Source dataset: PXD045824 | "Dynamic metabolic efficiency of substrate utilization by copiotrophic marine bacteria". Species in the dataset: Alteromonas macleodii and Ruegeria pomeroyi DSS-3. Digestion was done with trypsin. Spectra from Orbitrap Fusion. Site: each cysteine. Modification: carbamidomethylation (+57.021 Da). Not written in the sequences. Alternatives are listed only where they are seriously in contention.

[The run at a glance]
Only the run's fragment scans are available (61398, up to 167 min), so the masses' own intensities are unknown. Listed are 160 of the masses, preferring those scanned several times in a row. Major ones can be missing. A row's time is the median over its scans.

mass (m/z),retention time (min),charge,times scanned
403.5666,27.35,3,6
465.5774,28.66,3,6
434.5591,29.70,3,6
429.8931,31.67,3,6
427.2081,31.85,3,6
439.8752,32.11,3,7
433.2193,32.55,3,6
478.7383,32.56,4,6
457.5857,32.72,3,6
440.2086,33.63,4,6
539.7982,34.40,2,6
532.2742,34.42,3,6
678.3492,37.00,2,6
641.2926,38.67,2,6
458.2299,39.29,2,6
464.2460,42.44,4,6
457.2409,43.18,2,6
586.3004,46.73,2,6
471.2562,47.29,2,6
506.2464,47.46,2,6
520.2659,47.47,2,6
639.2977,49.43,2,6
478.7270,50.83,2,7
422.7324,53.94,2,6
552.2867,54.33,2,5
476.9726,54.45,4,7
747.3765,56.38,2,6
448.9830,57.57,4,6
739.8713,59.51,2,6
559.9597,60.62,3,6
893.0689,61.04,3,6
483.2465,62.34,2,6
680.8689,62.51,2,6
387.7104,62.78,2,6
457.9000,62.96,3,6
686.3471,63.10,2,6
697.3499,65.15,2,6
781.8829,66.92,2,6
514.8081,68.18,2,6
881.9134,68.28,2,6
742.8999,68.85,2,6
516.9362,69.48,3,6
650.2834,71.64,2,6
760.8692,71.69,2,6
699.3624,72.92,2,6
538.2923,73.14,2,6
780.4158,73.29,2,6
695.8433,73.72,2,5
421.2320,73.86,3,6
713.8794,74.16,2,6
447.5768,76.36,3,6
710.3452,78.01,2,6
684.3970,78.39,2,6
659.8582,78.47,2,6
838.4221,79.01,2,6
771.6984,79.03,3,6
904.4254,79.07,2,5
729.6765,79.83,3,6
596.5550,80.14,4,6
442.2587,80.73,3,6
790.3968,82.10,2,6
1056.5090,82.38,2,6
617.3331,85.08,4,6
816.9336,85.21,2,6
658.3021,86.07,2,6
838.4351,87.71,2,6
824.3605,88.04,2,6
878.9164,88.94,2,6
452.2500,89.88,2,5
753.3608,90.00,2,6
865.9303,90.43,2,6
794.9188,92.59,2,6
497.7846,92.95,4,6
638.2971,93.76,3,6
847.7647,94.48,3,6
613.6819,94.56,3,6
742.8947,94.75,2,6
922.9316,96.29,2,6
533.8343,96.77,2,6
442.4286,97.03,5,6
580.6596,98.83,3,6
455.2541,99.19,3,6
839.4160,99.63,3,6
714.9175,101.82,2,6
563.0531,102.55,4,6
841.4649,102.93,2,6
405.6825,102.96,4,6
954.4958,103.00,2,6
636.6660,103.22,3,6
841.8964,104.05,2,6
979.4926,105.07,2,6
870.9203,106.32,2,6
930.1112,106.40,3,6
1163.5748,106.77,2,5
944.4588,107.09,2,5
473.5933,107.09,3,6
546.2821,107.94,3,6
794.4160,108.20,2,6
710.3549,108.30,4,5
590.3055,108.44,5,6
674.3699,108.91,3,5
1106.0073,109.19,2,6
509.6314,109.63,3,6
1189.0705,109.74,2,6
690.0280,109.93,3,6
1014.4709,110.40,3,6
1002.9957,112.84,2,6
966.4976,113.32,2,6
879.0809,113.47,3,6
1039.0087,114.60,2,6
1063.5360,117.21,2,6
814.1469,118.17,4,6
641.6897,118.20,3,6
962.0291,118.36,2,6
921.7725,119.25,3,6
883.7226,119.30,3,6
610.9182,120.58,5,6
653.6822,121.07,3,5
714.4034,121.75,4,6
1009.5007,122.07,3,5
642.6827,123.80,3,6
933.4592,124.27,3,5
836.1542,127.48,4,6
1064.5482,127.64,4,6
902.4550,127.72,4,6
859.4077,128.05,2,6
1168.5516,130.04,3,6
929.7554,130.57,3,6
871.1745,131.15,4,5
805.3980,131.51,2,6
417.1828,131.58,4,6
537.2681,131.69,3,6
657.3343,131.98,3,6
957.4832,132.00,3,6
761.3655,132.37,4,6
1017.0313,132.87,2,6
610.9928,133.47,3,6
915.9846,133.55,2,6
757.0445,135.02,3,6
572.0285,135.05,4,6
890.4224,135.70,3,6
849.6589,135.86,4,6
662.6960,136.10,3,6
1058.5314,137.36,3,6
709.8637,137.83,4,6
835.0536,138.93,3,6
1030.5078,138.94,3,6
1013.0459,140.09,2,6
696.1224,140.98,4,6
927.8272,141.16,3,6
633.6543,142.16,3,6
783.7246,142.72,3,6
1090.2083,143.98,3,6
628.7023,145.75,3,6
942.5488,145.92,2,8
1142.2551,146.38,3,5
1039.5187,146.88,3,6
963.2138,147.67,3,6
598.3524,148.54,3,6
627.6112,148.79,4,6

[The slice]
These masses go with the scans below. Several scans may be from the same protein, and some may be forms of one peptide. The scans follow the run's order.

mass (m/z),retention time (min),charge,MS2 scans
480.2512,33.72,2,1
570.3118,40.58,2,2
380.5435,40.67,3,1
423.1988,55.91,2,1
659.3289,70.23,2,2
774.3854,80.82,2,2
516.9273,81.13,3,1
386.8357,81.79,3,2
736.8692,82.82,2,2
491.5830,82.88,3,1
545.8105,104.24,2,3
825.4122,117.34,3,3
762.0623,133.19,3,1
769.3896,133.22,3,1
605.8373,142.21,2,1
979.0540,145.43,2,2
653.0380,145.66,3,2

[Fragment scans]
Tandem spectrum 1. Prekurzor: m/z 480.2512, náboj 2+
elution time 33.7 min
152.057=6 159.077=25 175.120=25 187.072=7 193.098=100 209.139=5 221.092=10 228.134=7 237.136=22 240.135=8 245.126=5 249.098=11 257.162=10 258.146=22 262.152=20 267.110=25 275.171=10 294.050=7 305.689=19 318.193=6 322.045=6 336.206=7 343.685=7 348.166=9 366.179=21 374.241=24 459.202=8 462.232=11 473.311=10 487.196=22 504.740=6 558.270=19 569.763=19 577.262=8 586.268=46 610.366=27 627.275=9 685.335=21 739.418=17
Putative IDs:
1. GYEHVVQK: confident, 99%
Source protein: UDP-N-acetylglucosamine 1-carboxyvinyltransferase (murA, Q5LL90)
Ion assignments: 193.10 (a2), 209.14 (internal HV-CO), 221.09 (b2), 228.13 (internal VQ), 237.14 (internal HV), 249.10 (internal EH-H2O), 257.16 (y2-H2O), 258.15 (y2-NH3), 267.11 (internal EH), 275.17 (y2), 305.69 (y5++), 336.21 (internal HVV), 348.17 (internal EHV-H2O), 366.18 (internal EHV), 374.24 (y3), 459.20 (a4), 473.31 (y4), 487.20 (b4), 558.27 (a5), 586.27 (b5), 610.37 (y5), 685.34 (b6), 739.42 (y6)

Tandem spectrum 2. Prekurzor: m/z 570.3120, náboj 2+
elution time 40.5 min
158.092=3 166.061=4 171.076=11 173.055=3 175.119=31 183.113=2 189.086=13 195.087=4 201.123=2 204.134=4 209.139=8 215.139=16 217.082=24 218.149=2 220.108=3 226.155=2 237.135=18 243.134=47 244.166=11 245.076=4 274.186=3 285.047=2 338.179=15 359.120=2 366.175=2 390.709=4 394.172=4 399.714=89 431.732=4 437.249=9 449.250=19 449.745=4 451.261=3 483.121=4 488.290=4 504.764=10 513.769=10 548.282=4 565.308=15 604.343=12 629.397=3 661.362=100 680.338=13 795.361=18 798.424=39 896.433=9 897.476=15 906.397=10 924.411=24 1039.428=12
Putative IDs:
1. IEVHGGTATVR: confident, 99%
Source protein: UDP-N-acetylglucosamine 1-carboxyvinyltransferase (murA, Q5LL90)
Ion assignments: 158.09 (y1-NH3), 175.12 (y1), 183.11 (internal TV-H2O), 195.09 (internal HG), 201.12 (internal TV), 209.14 (internal VH-CO), 215.14 (a2), 237.14 (internal VH), 243.13 (b2), 274.19 (y2), 366.18 (internal EVH), 390.71 (y8-H2O++), 399.71 (y8++), 449.25 (y9++), 504.76 (y10-H2O++), 513.77 (y10++), 604.34 (y6), 661.36 (y7), 798.42 (y8), 897.48 (y9)
Likely also present: TDEDDQVYR (2+), giving 217.08 (b2), 437.25 (y3), 565.31 (y4), 680.34 (y5), 795.36 (y6), 924.41 (y7), 1039.43 (y8)

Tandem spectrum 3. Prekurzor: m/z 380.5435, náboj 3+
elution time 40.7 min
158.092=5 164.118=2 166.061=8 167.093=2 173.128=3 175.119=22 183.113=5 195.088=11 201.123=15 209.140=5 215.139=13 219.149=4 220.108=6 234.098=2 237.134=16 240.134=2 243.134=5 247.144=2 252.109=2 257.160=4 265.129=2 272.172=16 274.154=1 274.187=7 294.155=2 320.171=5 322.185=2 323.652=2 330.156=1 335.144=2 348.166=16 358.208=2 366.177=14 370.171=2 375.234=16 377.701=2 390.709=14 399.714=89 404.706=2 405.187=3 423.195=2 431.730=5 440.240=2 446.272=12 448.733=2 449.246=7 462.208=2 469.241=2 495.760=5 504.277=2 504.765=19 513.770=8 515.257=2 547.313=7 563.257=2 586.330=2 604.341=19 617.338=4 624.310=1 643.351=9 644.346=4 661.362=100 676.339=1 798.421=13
Same neutral mass as scan 2, at another charge and at about the same time. The peaks in common include that scan's y1, y2, y6, y7, y8, y8++, y9++ and y10++.
Putative IDs:
1. IEVHGGTATVR: confident, 99%
Source protein: UDP-N-acetylglucosamine 1-carboxyvinyltransferase (murA, Q5LL90)
Ion assignments: 158.09 (y1-NH3), 167.09 (internal HG-CO), 173.13 (internal TV-CO), 175.12 (y1), 183.11 (internal TV-H2O), 195.09 (internal HG), 201.12 (internal TV), 209.14 (internal VH-CO), 215.14 (a2), 237.13 (internal VH), 240.13 (b4++), 243.13 (b2), 252.11 (internal HGG), 257.16 (y2-NH3), 274.19 (y2), 294.16 (internal VHG), 348.17 (internal EVH-H2O), 358.21 (y3-NH3), 366.18 (internal EVH), 375.23 (y3), 390.71 (y8-H2O++), 399.71 (y8++), 423.20 (internal EVHG), 440.24 (y9-H2O++), 446.27 (y4), 449.25 (y9++), 504.77 (y10-H2O++), 513.77 (y10++), 586.33 (y6-H2O), 604.34 (y6), 643.35 (y7-H2O), 661.36 (y7), 676.34 (b7-H2O), 798.42 (y8)

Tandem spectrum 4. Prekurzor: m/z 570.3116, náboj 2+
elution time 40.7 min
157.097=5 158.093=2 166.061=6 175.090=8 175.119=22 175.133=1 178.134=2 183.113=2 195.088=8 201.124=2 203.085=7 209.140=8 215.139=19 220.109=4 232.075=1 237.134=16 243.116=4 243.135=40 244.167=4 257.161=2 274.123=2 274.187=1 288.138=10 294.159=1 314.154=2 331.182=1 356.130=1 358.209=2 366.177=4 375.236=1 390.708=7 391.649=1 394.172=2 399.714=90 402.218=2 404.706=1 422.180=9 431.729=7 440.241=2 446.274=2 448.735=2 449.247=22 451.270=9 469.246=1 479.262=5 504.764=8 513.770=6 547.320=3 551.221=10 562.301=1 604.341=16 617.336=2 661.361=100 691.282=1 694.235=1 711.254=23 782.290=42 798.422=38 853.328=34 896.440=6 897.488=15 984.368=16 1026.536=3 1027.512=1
Same neutral mass as scan 3, in a different charge state and at about the same time. Recurring here: that scan's y3, y4, y6, y7, y8, y8++, y9++ and y10++.
Putative IDs:
1. IEVHGGTATVR: confident, 99%
Source protein: UDP-N-acetylglucosamine 1-carboxyvinyltransferase (murA, Q5LL90)
Ion assignments: 158.09 (y1-NH3), 175.12 (y1), 183.11 (internal TV-H2O), 195.09 (internal HG), 201.12 (internal TV), 209.14 (internal VH-CO), 215.14 (a2), 237.13 (internal VH), 243.14 (b2), 257.16 (y2-NH3), 274.19 (y2), 294.16 (y6-NH3++), 331.18 (y7++), 358.21 (y3-NH3), 366.18 (internal EVH), 375.24 (y3), 390.71 (y8-H2O++), 399.71 (y8++), 440.24 (y9-H2O++), 446.27 (y4), 449.25 (y9++), 451.27 (a4), 479.26 (b4), 504.76 (y10-H2O++), 513.77 (y10++), 547.32 (y5), 604.34 (y6), 661.36 (y7), 798.42 (y8), 897.49 (y9), 1026.54 (y10)
Likely also present: GVMAACESCR (2+), giving 157.10 (b2), 288.14 (b3), 422.18 (y3), 551.22 (y4), 711.25 (y5), 782.29 (y6), 853.33 (y7), 984.37 (y8)

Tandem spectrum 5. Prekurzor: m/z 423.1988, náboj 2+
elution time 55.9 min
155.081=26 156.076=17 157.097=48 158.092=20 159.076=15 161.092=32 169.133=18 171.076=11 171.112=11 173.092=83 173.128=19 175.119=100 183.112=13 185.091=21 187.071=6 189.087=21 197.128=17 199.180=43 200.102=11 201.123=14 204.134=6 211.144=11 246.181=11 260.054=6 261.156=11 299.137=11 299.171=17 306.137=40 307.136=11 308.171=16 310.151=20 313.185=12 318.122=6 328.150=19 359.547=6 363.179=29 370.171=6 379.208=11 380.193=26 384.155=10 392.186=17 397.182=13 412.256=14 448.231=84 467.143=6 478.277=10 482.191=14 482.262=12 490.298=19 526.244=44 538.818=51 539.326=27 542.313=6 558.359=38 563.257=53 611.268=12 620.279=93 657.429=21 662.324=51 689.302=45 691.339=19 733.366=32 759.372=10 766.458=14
Putative IDs:
1. GVYYGMR: tentative, 60%
Source protein: 20-beta-hydroxysteroid dehydrogenase, putative (SPO3440, Q5LMX2), if the peptide is right
Ion assignments: 157.10 (b2), 158.09 (y1-NH3), 175.12 (y1), 363.18 (y3), 526.24 (y4), 689.30 (y5)
Likely also present: IIGDICR (2+), giving 448.23 (y3), 563.26 (y4), 620.28 (y5), 733.37 (y6)

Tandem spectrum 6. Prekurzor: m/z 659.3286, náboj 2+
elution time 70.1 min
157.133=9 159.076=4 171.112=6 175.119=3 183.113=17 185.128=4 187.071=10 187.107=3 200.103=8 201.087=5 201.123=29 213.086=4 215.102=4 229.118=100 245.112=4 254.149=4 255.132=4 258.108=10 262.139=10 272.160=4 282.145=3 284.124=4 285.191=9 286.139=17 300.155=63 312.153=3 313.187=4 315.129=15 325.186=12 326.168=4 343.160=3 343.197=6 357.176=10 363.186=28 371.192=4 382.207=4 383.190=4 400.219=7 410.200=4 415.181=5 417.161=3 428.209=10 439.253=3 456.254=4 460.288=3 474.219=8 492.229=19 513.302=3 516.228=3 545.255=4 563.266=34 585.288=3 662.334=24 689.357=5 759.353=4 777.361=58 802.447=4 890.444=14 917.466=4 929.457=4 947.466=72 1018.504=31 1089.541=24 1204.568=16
Putative IDs:
1. LDAAGIDVAETDK: confident, 99%
Source protein: UDP-N-acetylglucosamine 1-carboxyvinyltransferase (murA, Q5LL90)
Ion assignments: 159.08 (internal DA-CO), 171.11 (internal GI), 187.07 (internal DA), 187.11 (internal DV-CO), 200.10 (internal AAG), 201.09 (internal AE), 201.12 (a2), 215.10 (internal DV), 229.12 (b2), 245.11 (y2-NH3), 258.11 (internal DAA), 262.14 (y2), 272.16 (a3), 282.15 (b3-H2O), 286.14 (internal GID), 300.16 (b3), 313.19 (internal AAGI), 315.13 (internal DAAG), 343.20 (a4), 357.18 (internal AGID), 363.19 (y3), 371.19 (b4), 400.22 (a5), 410.20 (b5-H2O), 415.18 (internal DVAE), 417.16 (internal AETD), 428.21 (b5), 474.22 (y4-H2O), 492.23 (y4), 545.26 (y5-H2O), 563.27 (y5), 662.33 (y6), 759.35 (y7-H2O), 777.36 (y7), 890.44 (y8), 929.46 (y9-H2O), 947.47 (y9), 1018.50 (y10), 1089.54 (y11), 1204.57 (y12)

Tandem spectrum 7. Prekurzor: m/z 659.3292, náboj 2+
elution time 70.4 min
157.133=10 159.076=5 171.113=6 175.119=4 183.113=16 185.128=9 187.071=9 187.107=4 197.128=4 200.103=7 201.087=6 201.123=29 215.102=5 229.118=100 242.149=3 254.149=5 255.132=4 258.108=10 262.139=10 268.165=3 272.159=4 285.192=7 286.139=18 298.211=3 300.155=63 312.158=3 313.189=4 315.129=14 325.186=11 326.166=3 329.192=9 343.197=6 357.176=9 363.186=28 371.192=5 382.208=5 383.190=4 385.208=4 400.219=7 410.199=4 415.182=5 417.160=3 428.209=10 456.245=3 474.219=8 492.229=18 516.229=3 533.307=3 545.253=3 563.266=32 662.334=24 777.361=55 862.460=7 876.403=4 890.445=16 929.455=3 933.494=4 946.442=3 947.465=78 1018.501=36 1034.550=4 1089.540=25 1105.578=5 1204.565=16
Same precursor as scan 6 and at about the same time. The peaks in common include that scan's y5, y6, y7, y8, y9, y10, y11 and y12.
Putative IDs:
1. LDAAGIDVAETDK: confident, 99%
Source protein: UDP-N-acetylglucosamine 1-carboxyvinyltransferase (murA, Q5LL90)
Ion assignments: 159.08 (internal DA-CO), 171.11 (internal GI), 187.07 (internal DA), 187.11 (internal DV-CO), 200.10 (internal AAG), 201.09 (internal AE), 201.12 (a2), 215.10 (internal DV), 229.12 (b2), 242.15 (internal AGI), 258.11 (internal DAA), 262.14 (y2), 272.16 (a3), 286.14 (internal GID), 300.16 (b3), 313.19 (internal AAGI), 315.13 (internal DAAG), 343.20 (a4), 357.18 (internal AGID), 363.19 (y3), 371.19 (b4), 385.21 (internal GIDV), 400.22 (a5), 410.20 (b5-H2O), 415.18 (internal DVAE), 417.16 (internal AETD), 428.21 (b5), 474.22 (y4-H2O), 492.23 (y4), 545.25 (y5-H2O), 563.27 (y5), 662.33 (y6), 777.36 (y7), 890.45 (y8), 929.46 (y9-H2O), 947.47 (y9), 1018.50 (y10), 1089.54 (y11), 1204.57 (y12)

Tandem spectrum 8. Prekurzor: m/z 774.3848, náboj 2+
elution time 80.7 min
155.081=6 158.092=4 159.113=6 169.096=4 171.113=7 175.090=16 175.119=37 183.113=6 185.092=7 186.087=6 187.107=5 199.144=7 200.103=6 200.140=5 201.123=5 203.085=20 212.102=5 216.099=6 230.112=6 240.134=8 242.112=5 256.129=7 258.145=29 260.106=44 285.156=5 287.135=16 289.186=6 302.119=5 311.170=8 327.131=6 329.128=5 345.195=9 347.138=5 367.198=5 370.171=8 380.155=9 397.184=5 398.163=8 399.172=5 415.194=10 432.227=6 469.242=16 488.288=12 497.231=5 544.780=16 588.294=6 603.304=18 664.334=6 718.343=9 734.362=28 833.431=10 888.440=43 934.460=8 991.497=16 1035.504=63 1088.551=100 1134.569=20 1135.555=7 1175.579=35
Putative IDs:
1. AMGLSPGTVATQMQR: confident, 99%
Source protein: 20-beta-hydroxysteroid dehydrogenase, putative (SPO3440, Q5LMX2)
Ion assignments: 155.08 (internal PG), 158.09 (y1-NH3), 171.11 (internal GL), 175.09 (a2), 175.12 (y1), 183.11 (internal LS-H2O), 185.09 (internal SP), 201.12 (internal LS), 203.09 (b2), 212.10 (internal TQ-H2O), 230.11 (internal TQ), 240.13 (internal GLS-H2O), 242.11 (internal SPG), 256.13 (internal PGT), 258.15 (internal GLS), 260.11 (b3), 544.78 (y10++), 588.29 (y11++), 734.36 (y6), 833.43 (y7), 991.50 (y9), 1088.55 (y10), 1175.58 (y11)

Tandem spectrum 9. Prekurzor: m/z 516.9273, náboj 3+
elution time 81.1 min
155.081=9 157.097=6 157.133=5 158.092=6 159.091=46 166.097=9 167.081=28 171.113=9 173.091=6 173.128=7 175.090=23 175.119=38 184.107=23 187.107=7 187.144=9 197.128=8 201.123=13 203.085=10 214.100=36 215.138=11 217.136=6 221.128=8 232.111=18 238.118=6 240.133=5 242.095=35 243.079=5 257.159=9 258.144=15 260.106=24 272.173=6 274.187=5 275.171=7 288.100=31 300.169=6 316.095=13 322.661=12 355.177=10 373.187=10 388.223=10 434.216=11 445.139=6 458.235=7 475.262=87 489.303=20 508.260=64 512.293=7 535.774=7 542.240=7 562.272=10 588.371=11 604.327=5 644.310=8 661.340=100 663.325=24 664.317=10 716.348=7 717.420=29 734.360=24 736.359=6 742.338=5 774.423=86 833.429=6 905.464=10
Putative IDs:
1. AMGLSPGTVATQMQR as its M+1 isotope: confident, 99%
Source protein: 20-beta-hydroxysteroid dehydrogenase, putative (SPO3440, Q5LMX2)
Ion assignments: 158.09 (y1-NH3), 175.09 (a2), 175.12 (y1), 203.09 (b2), 232.11 (a3), 240.13 (internal GLS-H2O), 242.10 (b3-H2O), 258.14 (internal GLS), 260.11 (b3), 355.18 (b4-H2O), 373.19 (b4), 434.22 (y3), 535.77 (y10-H2O++), 562.27 (y4), 663.33 (y5), 716.35 (y6-H2O), 734.36 (y6), 833.43 (y7)

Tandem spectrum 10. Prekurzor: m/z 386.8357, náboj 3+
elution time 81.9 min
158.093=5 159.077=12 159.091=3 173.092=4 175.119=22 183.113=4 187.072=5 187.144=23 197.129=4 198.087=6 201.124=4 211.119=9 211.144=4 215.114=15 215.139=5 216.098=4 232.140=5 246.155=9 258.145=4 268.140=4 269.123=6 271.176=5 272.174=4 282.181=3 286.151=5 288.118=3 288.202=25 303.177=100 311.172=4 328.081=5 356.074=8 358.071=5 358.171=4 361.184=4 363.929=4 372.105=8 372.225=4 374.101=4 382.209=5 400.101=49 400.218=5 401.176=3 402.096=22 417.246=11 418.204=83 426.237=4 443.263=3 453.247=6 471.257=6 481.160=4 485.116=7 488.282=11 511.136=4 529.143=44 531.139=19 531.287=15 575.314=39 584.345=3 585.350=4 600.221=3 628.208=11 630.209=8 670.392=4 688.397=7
Putative IDs: unassigned
A peptide near this m/z would explain some peaks: AAASGLLSAEIR (3+), giving 175.12 (y1), 288.20 (y2), 358.17 (b5), 417.25 (y3), 471.26 (b6), 488.28 (y4), 575.31 (y5), 584.35 (b7), 688.40 (y6)

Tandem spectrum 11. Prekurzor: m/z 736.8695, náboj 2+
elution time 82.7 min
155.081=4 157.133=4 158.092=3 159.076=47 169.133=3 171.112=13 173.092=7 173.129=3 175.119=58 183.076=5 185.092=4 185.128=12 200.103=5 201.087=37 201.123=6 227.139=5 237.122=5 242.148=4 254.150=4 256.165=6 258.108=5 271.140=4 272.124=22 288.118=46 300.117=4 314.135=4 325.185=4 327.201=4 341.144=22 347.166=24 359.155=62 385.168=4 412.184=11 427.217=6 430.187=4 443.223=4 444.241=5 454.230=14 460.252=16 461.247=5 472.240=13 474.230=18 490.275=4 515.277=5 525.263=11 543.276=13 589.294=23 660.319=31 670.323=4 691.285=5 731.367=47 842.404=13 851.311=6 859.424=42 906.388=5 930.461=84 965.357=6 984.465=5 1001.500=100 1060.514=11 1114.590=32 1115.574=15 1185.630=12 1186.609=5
Putative IDs:
1. SAEALAAQAAEIGDR: confident, 99%
Source protein: 20-beta-hydroxysteroid dehydrogenase, putative (SPO3440, Q5LMX2)
Ion assignments: 157.13 (internal AL-CO), 158.09 (y1-NH3), 159.08 (b2), 171.11 (internal IG), 173.09 (internal AE-CO), 175.12 (y1), 183.08 (internal AE-H2O), 185.13 (internal AL), 200.10 (internal AQ), 201.09 (internal AE), 256.17 (internal ALA), 271.14 (internal AAQ), 272.12 (internal AEA), 288.12 (b3), 327.20 (internal ALAA), 341.14 (b4-H2O), 347.17 (y3), 359.16 (b4), 443.22 (y4-NH3), 454.23 (b5-H2O), 460.25 (y4), 472.24 (b5), 525.26 (b6-H2O), 543.28 (b6), 589.29 (y5), 731.37 (y7), 842.40 (y8-NH3), 859.42 (y8), 930.46 (y9), 984.47 (y10-NH3), 1001.50 (y10), 1114.59 (y11), 1185.63 (y12)

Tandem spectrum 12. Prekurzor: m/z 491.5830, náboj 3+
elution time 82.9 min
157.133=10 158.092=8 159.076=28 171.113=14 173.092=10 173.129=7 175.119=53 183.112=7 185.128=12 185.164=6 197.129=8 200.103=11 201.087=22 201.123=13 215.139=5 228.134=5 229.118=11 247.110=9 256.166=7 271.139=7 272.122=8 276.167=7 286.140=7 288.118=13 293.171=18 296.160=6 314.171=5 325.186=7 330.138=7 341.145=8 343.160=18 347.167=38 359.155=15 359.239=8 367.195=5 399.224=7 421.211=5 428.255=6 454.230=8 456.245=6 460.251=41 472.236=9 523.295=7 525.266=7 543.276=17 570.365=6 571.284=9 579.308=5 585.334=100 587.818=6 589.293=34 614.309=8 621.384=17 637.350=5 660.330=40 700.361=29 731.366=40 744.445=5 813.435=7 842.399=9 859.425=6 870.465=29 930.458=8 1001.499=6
The same neutral mass as scan 11, at another charge and at about the same time. Shared peaks include that scan's y1, y3, y4, y5, y7, y8, y9 and y10.
Putative IDs:
1. SAEALAAQAAEIGDR: confident, 99%
Source protein: 20-beta-hydroxysteroid dehydrogenase, putative (SPO3440, Q5LMX2)
Ion assignments: 157.13 (internal AL-CO), 158.09 (y1-NH3), 159.08 (b2), 173.09 (internal AE-CO), 175.12 (y1), 185.13 (internal AL), 200.10 (internal AQ), 201.09 (internal AE), 256.17 (internal ALA), 271.14 (internal AAQ), 272.12 (internal AEA), 286.14 (internal IGD), 288.12 (b3), 296.16 (internal EAL-H2O), 314.17 (internal EAL), 330.14 (y3-NH3), 341.15 (b4-H2O), 347.17 (y3), 359.16 (b4), 421.21 (y8-H2O++), 454.23 (b5-H2O), 460.25 (y4), 472.24 (b5), 525.27 (b6-H2O), 543.28 (b6), 571.28 (y5-H2O), 589.29 (y5), 614.31 (b7), 660.33 (y6), 731.37 (y7), 842.40 (y8-NH3), 859.43 (y8), 930.46 (y9), 1001.50 (y10)
Likely also present: LGIDPEALR (2+), giving 171.11 (b2), 359.24 (y3), 399.22 (b4), 585.33 (y5), 700.36 (y6), 870.47 (y8)

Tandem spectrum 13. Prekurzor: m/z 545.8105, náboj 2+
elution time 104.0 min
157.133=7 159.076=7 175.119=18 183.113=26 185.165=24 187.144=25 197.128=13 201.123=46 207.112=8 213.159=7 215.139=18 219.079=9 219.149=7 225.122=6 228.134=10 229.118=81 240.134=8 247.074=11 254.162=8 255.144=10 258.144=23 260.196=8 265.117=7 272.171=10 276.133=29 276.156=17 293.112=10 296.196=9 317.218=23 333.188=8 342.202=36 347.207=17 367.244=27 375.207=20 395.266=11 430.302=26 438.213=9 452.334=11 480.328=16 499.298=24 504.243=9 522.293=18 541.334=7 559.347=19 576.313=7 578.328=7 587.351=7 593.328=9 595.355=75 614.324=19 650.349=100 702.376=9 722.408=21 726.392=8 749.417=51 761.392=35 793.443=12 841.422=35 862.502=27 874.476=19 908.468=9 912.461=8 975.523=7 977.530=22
Putative IDs:
1. LDLVGAFVEK: confident, 99%
Source protein: UDP-N-acetylglucosamine 1-carboxyvinyltransferase (murA, Q5LL90)
Ion assignments: 201.12 (a2), 228.13 (internal VGA), 229.12 (b2), 258.14 (y2-H2O), 276.13 (internal GAF), 276.16 (y2), 342.20 (b3), 522.29 (y4), 593.33 (y5), 650.35 (y6), 749.42 (y7), 862.50 (y8), 977.53 (y9)
Likely also present: RPIIDMDAYELGLK (3+), giving 254.16 (b2), 260.20 (y2), 317.22 (y3), 367.24 (b3), 430.30 (y4), 480.33 (b4), 559.35 (y5), 595.36 (b5), 722.41 (y6), 726.39 (b6), 793.44 (y7), 841.42 (b7), 908.47 (y8), 912.46 (b8)

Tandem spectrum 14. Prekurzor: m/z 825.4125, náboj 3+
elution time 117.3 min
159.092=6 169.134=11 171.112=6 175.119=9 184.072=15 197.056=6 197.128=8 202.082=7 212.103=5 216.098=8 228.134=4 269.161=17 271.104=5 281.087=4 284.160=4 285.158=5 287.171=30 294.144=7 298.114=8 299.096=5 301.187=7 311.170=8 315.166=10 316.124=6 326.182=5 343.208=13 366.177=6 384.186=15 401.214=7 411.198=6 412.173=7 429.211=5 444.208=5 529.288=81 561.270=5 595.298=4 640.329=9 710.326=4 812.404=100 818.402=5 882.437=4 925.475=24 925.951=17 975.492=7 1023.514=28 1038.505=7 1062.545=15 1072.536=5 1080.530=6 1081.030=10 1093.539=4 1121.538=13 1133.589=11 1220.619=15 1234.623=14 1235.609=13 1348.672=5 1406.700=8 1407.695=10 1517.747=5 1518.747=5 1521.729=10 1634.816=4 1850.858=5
Putative IDs:
1. GSGINPVSQLDWSAHIPADWPAR: confident, 99%
Source protein: 20-beta-hydroxysteroid dehydrogenase, putative (SPO3440, Q5LMX2)
Ion assignments: 159.09 (immonium W), 169.13 (internal PV-CO), 171.11 (internal GI), 175.12 (y1), 184.07 (b3-H2O), 197.13 (internal PV), 202.08 (b3), 212.10 (internal NP), 216.10 (internal SQ), 228.13 (internal IN), 284.16 (internal PVS), 285.16 (internal GIN), 287.17 (a4), 311.17 (internal NPV), 315.17 (b4), 326.18 (y3-NH3), 343.21 (y3), 401.21 (a5), 411.20 (b5-H2O), 429.21 (b5), 444.21 (internal SQLD), 529.29 (y4), 640.33 (internal PVSQLD), 812.40 (y7), 1023.51 (y18++), 1062.55 (y9), 1080.53 (y19++), 1081.03 (y19++ isotope), 1133.59 (y10), 1220.62 (y11), 1406.70 (y12), 1407.70 (y12 isotope), 1521.73 (y13), 1634.82 (y14)

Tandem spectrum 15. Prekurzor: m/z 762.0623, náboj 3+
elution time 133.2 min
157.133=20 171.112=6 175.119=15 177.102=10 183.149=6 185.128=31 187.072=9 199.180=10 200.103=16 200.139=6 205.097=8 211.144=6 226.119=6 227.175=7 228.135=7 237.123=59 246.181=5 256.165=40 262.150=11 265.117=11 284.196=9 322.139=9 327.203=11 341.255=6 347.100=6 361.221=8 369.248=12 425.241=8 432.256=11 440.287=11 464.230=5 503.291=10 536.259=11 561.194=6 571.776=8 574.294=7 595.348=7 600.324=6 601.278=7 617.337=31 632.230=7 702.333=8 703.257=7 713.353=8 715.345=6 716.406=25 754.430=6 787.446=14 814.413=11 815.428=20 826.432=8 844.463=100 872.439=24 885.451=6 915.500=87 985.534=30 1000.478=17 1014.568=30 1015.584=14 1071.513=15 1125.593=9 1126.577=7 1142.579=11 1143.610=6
Putative IDs:
1. ALALACDVADAAQVAGAVNAAVSR: confident, 99%
Source protein: 20-beta-hydroxysteroid dehydrogenase, putative (SPO3440, Q5LMX2)
Ion assignments: 157.13 (a2), 171.11 (internal VA), 175.12 (y1), 185.13 (b2), 187.07 (internal AD), 200.10 (internal AQ), 200.14 (internal QV-CO), 228.14 (internal QV), 256.17 (b3), 262.15 (y2), 341.26 (a4), 347.10 (internal ACD), 361.22 (y3), 369.25 (b4), 432.26 (y4), 440.29 (b5), 503.29 (y5), 617.34 (y6), 715.35 (b7), 716.41 (y7), 787.45 (y8), 814.41 (b8), 844.46 (y9), 885.45 (b9), 915.50 (y10), 1000.48 (b10), 1014.57 (y11), 1071.51 (b11), 1125.59 (y12-NH3)
Likely also present: TYGFADSDMDRPIFIDNVLGLTHASMR (4+), giving 265.12 (b2), 322.14 (b3), 464.23 (y4), 702.33 (y6), 872.44 (y8)

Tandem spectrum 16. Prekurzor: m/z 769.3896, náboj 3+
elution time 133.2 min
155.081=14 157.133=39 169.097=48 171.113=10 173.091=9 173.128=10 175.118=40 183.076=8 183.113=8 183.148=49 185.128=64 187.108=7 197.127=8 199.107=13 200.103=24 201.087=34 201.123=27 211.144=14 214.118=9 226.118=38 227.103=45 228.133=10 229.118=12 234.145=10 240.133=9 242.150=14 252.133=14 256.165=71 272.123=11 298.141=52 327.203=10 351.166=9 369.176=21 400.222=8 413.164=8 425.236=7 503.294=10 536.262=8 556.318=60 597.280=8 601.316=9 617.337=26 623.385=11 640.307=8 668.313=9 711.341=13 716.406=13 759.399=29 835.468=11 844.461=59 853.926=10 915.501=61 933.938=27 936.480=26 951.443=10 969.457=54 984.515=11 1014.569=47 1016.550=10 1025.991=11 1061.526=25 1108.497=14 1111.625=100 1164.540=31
Against scan 15, the neutral mass is about 21.98 Da heavier. Shared peaks include that scan's b3, y1, y5, y6, y7, y9, y10 and y11.
Putative IDs:
1. ALALACDVADAAQVAGAVNAAVSR and a sodium ion in place of a proton (+21.982 Da), position not fixed by the fragments: fairly confident, 90%
Source protein: 20-beta-hydroxysteroid dehydrogenase, putative (SPO3440, Q5LMX2)
Ion assignments: 157.13 (a2), 175.12 (y1), 185.13 (b2), 200.10 (internal AGA), 228.13 (internal VAG), 242.15 (internal AAV), 256.17 (b3), 503.29 (y5), 617.34 (y6), 716.41 (y7), 844.46 (y9), 853.93 (y18++), 915.50 (y10), 933.94 (y19++), 969.46 (y20++), 1014.57 (y11), 1025.99 (y21++), 1061.53 (y22++), 1164.54 (b12)

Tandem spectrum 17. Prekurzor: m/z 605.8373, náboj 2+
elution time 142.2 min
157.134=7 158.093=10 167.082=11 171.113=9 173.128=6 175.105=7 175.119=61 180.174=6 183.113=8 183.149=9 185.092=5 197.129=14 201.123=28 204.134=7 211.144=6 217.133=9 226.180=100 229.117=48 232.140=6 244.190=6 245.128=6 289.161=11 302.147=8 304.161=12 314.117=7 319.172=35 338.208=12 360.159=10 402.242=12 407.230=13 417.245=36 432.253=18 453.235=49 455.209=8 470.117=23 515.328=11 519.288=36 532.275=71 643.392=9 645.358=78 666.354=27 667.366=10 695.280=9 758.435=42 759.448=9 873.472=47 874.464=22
Putative IDs:
1. [Gln->pyro-Glu]-QLLDLLDIER: confident, 99%
Source protein: Acyl-CoA thioesterase 2 (SPO1958, Q5LS12)
Ion assignments: 158.09 (y1-NH3), 175.12 (y1), 197.13 (a2), 201.12 (internal LD-CO), 229.12 (internal LD), 304.16 (y2), 338.21 (b3), 417.25 (y3), 453.24 (b4), 532.28 (y4), 645.36 (y5), 758.44 (y6), 873.47 (y7)

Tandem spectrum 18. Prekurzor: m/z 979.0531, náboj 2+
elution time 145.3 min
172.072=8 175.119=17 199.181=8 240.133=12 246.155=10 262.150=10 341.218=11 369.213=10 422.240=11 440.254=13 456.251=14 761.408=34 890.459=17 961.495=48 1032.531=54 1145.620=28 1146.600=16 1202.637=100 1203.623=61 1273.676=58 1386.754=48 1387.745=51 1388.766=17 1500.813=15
Putative IDs:
1. ASVSLILAGLAAEGETLVSR: confident, 99%
Source protein: UDP-N-acetylglucosamine 1-carboxyvinyltransferase (murA, Q5LL90)
Ion assignments: 175.12 (y1), 240.13 (b3-H2O), 262.15 (y2), 440.25 (b5-H2O), 761.41 (y7), 890.46 (y8), 961.50 (y9), 1032.53 (y10), 1145.62 (y11), 1202.64 (y12), 1273.68 (y13), 1386.75 (y14)

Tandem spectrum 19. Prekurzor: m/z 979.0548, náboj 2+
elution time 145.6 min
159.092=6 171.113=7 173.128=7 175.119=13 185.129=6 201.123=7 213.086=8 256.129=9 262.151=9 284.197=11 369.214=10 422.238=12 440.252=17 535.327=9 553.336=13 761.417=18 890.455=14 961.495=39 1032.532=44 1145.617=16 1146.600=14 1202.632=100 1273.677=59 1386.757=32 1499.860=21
The same precursor as scan 18 and at about the same time. Shared peaks include that scan's y7, y8, y9, y10, y11, y12, y13 and y14.
Putative IDs:
1. ASVSLILAGLAAEGETLVSR: confident, 99%
Source protein: UDP-N-acetylglucosamine 1-carboxyvinyltransferase (murA, Q5LL90)
Ion assignments: 171.11 (internal GL), 173.13 (internal SL-CO), 175.12 (y1), 185.13 (internal LA), 201.12 (internal SL), 262.15 (y2), 440.25 (b5-H2O), 553.34 (b6-H2O), 761.42 (y7), 890.46 (y8), 961.50 (y9), 1032.53 (y10), 1145.62 (y11), 1202.63 (y12), 1273.68 (y13), 1386.76 (y14)

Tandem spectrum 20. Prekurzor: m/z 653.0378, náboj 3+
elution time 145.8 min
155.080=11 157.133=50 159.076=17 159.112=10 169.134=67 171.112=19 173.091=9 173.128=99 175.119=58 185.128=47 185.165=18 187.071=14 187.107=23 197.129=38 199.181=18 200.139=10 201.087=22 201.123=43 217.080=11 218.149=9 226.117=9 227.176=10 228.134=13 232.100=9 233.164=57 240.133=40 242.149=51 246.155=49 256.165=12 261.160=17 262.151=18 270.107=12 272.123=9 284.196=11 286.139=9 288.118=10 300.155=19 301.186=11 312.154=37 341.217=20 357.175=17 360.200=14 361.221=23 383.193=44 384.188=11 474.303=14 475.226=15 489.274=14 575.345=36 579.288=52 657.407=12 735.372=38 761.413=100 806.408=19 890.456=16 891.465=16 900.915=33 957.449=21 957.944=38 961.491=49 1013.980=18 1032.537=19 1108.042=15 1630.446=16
The same neutral mass as scan 18, at another charge. Shared peaks include that scan's y1, y2, y7, y8, y9 and y10.
Putative IDs:
1. ASVSLILAGLAAEGETLVSR: confident, 99%
Source protein: UDP-N-acetylglucosamine 1-carboxyvinyltransferase (murA, Q5LL90)
Ion assignments: 159.08 (b2), 175.12 (y1), 240.13 (b3-H2O), 242.15 (internal LAG), 256.17 (internal LAA), 262.15 (y2), 270.11 (internal GET-H2O), 272.12 (internal AAE), 288.12 (internal GET), 361.22 (y3), 474.30 (y4), 575.35 (y5), 761.41 (y7), 890.46 (y8), 891.47 (y8 isotope), 961.49 (y9), 1032.54 (y10)

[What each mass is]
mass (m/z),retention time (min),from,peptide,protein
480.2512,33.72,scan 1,GYEHVVQK,murA
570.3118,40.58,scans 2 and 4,IEVHGGTATVR,murA
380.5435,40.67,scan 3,IEVHGGTATVR,murA
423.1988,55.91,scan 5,GVYYGMR (uncertain),"20-beta-hydroxysteroid dehydrogenase, putative (Q5LMX2), if the peptide is right"
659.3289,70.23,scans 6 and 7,LDAAGIDVAETDK,murA
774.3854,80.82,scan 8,AMGLSPGTVATQMQR,"20-beta-hydroxysteroid dehydrogenase, putative (Q5LMX2)"
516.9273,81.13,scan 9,AMGLSPGTVATQMQR as its M+1 isotope,"20-beta-hydroxysteroid dehydrogenase, putative (Q5LMX2)"
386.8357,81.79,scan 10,unknown,-
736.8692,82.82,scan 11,SAEALAAQAAEIGDR,"20-beta-hydroxysteroid dehydrogenase, putative (Q5LMX2)"
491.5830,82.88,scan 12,SAEALAAQAAEIGDR,"20-beta-hydroxysteroid dehydrogenase, putative (Q5LMX2)"
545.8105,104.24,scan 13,LDLVGAFVEK,murA
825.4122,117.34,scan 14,GSGINPVSQLDWSAHIPADWPAR,"20-beta-hydroxysteroid dehydrogenase, putative (Q5LMX2)"
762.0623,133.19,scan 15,ALALACDVADAAQVAGAVNAAVSR,"20-beta-hydroxysteroid dehydrogenase, putative (Q5LMX2)"
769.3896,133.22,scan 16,"ALALACDVADAAQVAGAVNAAVSR and a sodium ion in place of a proton (+21.982 Da), position not fixed by the fragments","20-beta-hydroxysteroid dehydrogenase, putative (Q5LMX2)"
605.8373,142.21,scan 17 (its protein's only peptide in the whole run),[Gln->pyro-Glu]-QLLDLLDIER,Acyl-CoA thioesterase 2 (Q5LS12) (rests on one peptide)
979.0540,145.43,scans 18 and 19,ASVSLILAGLAAEGETLVSR,murA
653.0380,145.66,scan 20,ASVSLILAGLAAEGETLVSR,murA

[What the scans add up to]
- Scans 1, 2, 3, 4, 6, 7, 13, 18, 19 and 20: 5 peptides of UDP-N-acetylglucosamine 1-carboxyvinyltransferase (murA, Q5LL90). These scans cover residues 259-281, 348-358, 375-394 and 401-408 of its 421 residues.
- Scans 8, 9, 11, 12, 14, 15 and 16: 4 peptides of 20-beta-hydroxysteroid dehydrogenase, putative (SPO3440, Q5LMX2). These scans cover residues 39-77, 178-192 and 196-218 of its 250 residues. Scan 5 may belong here too.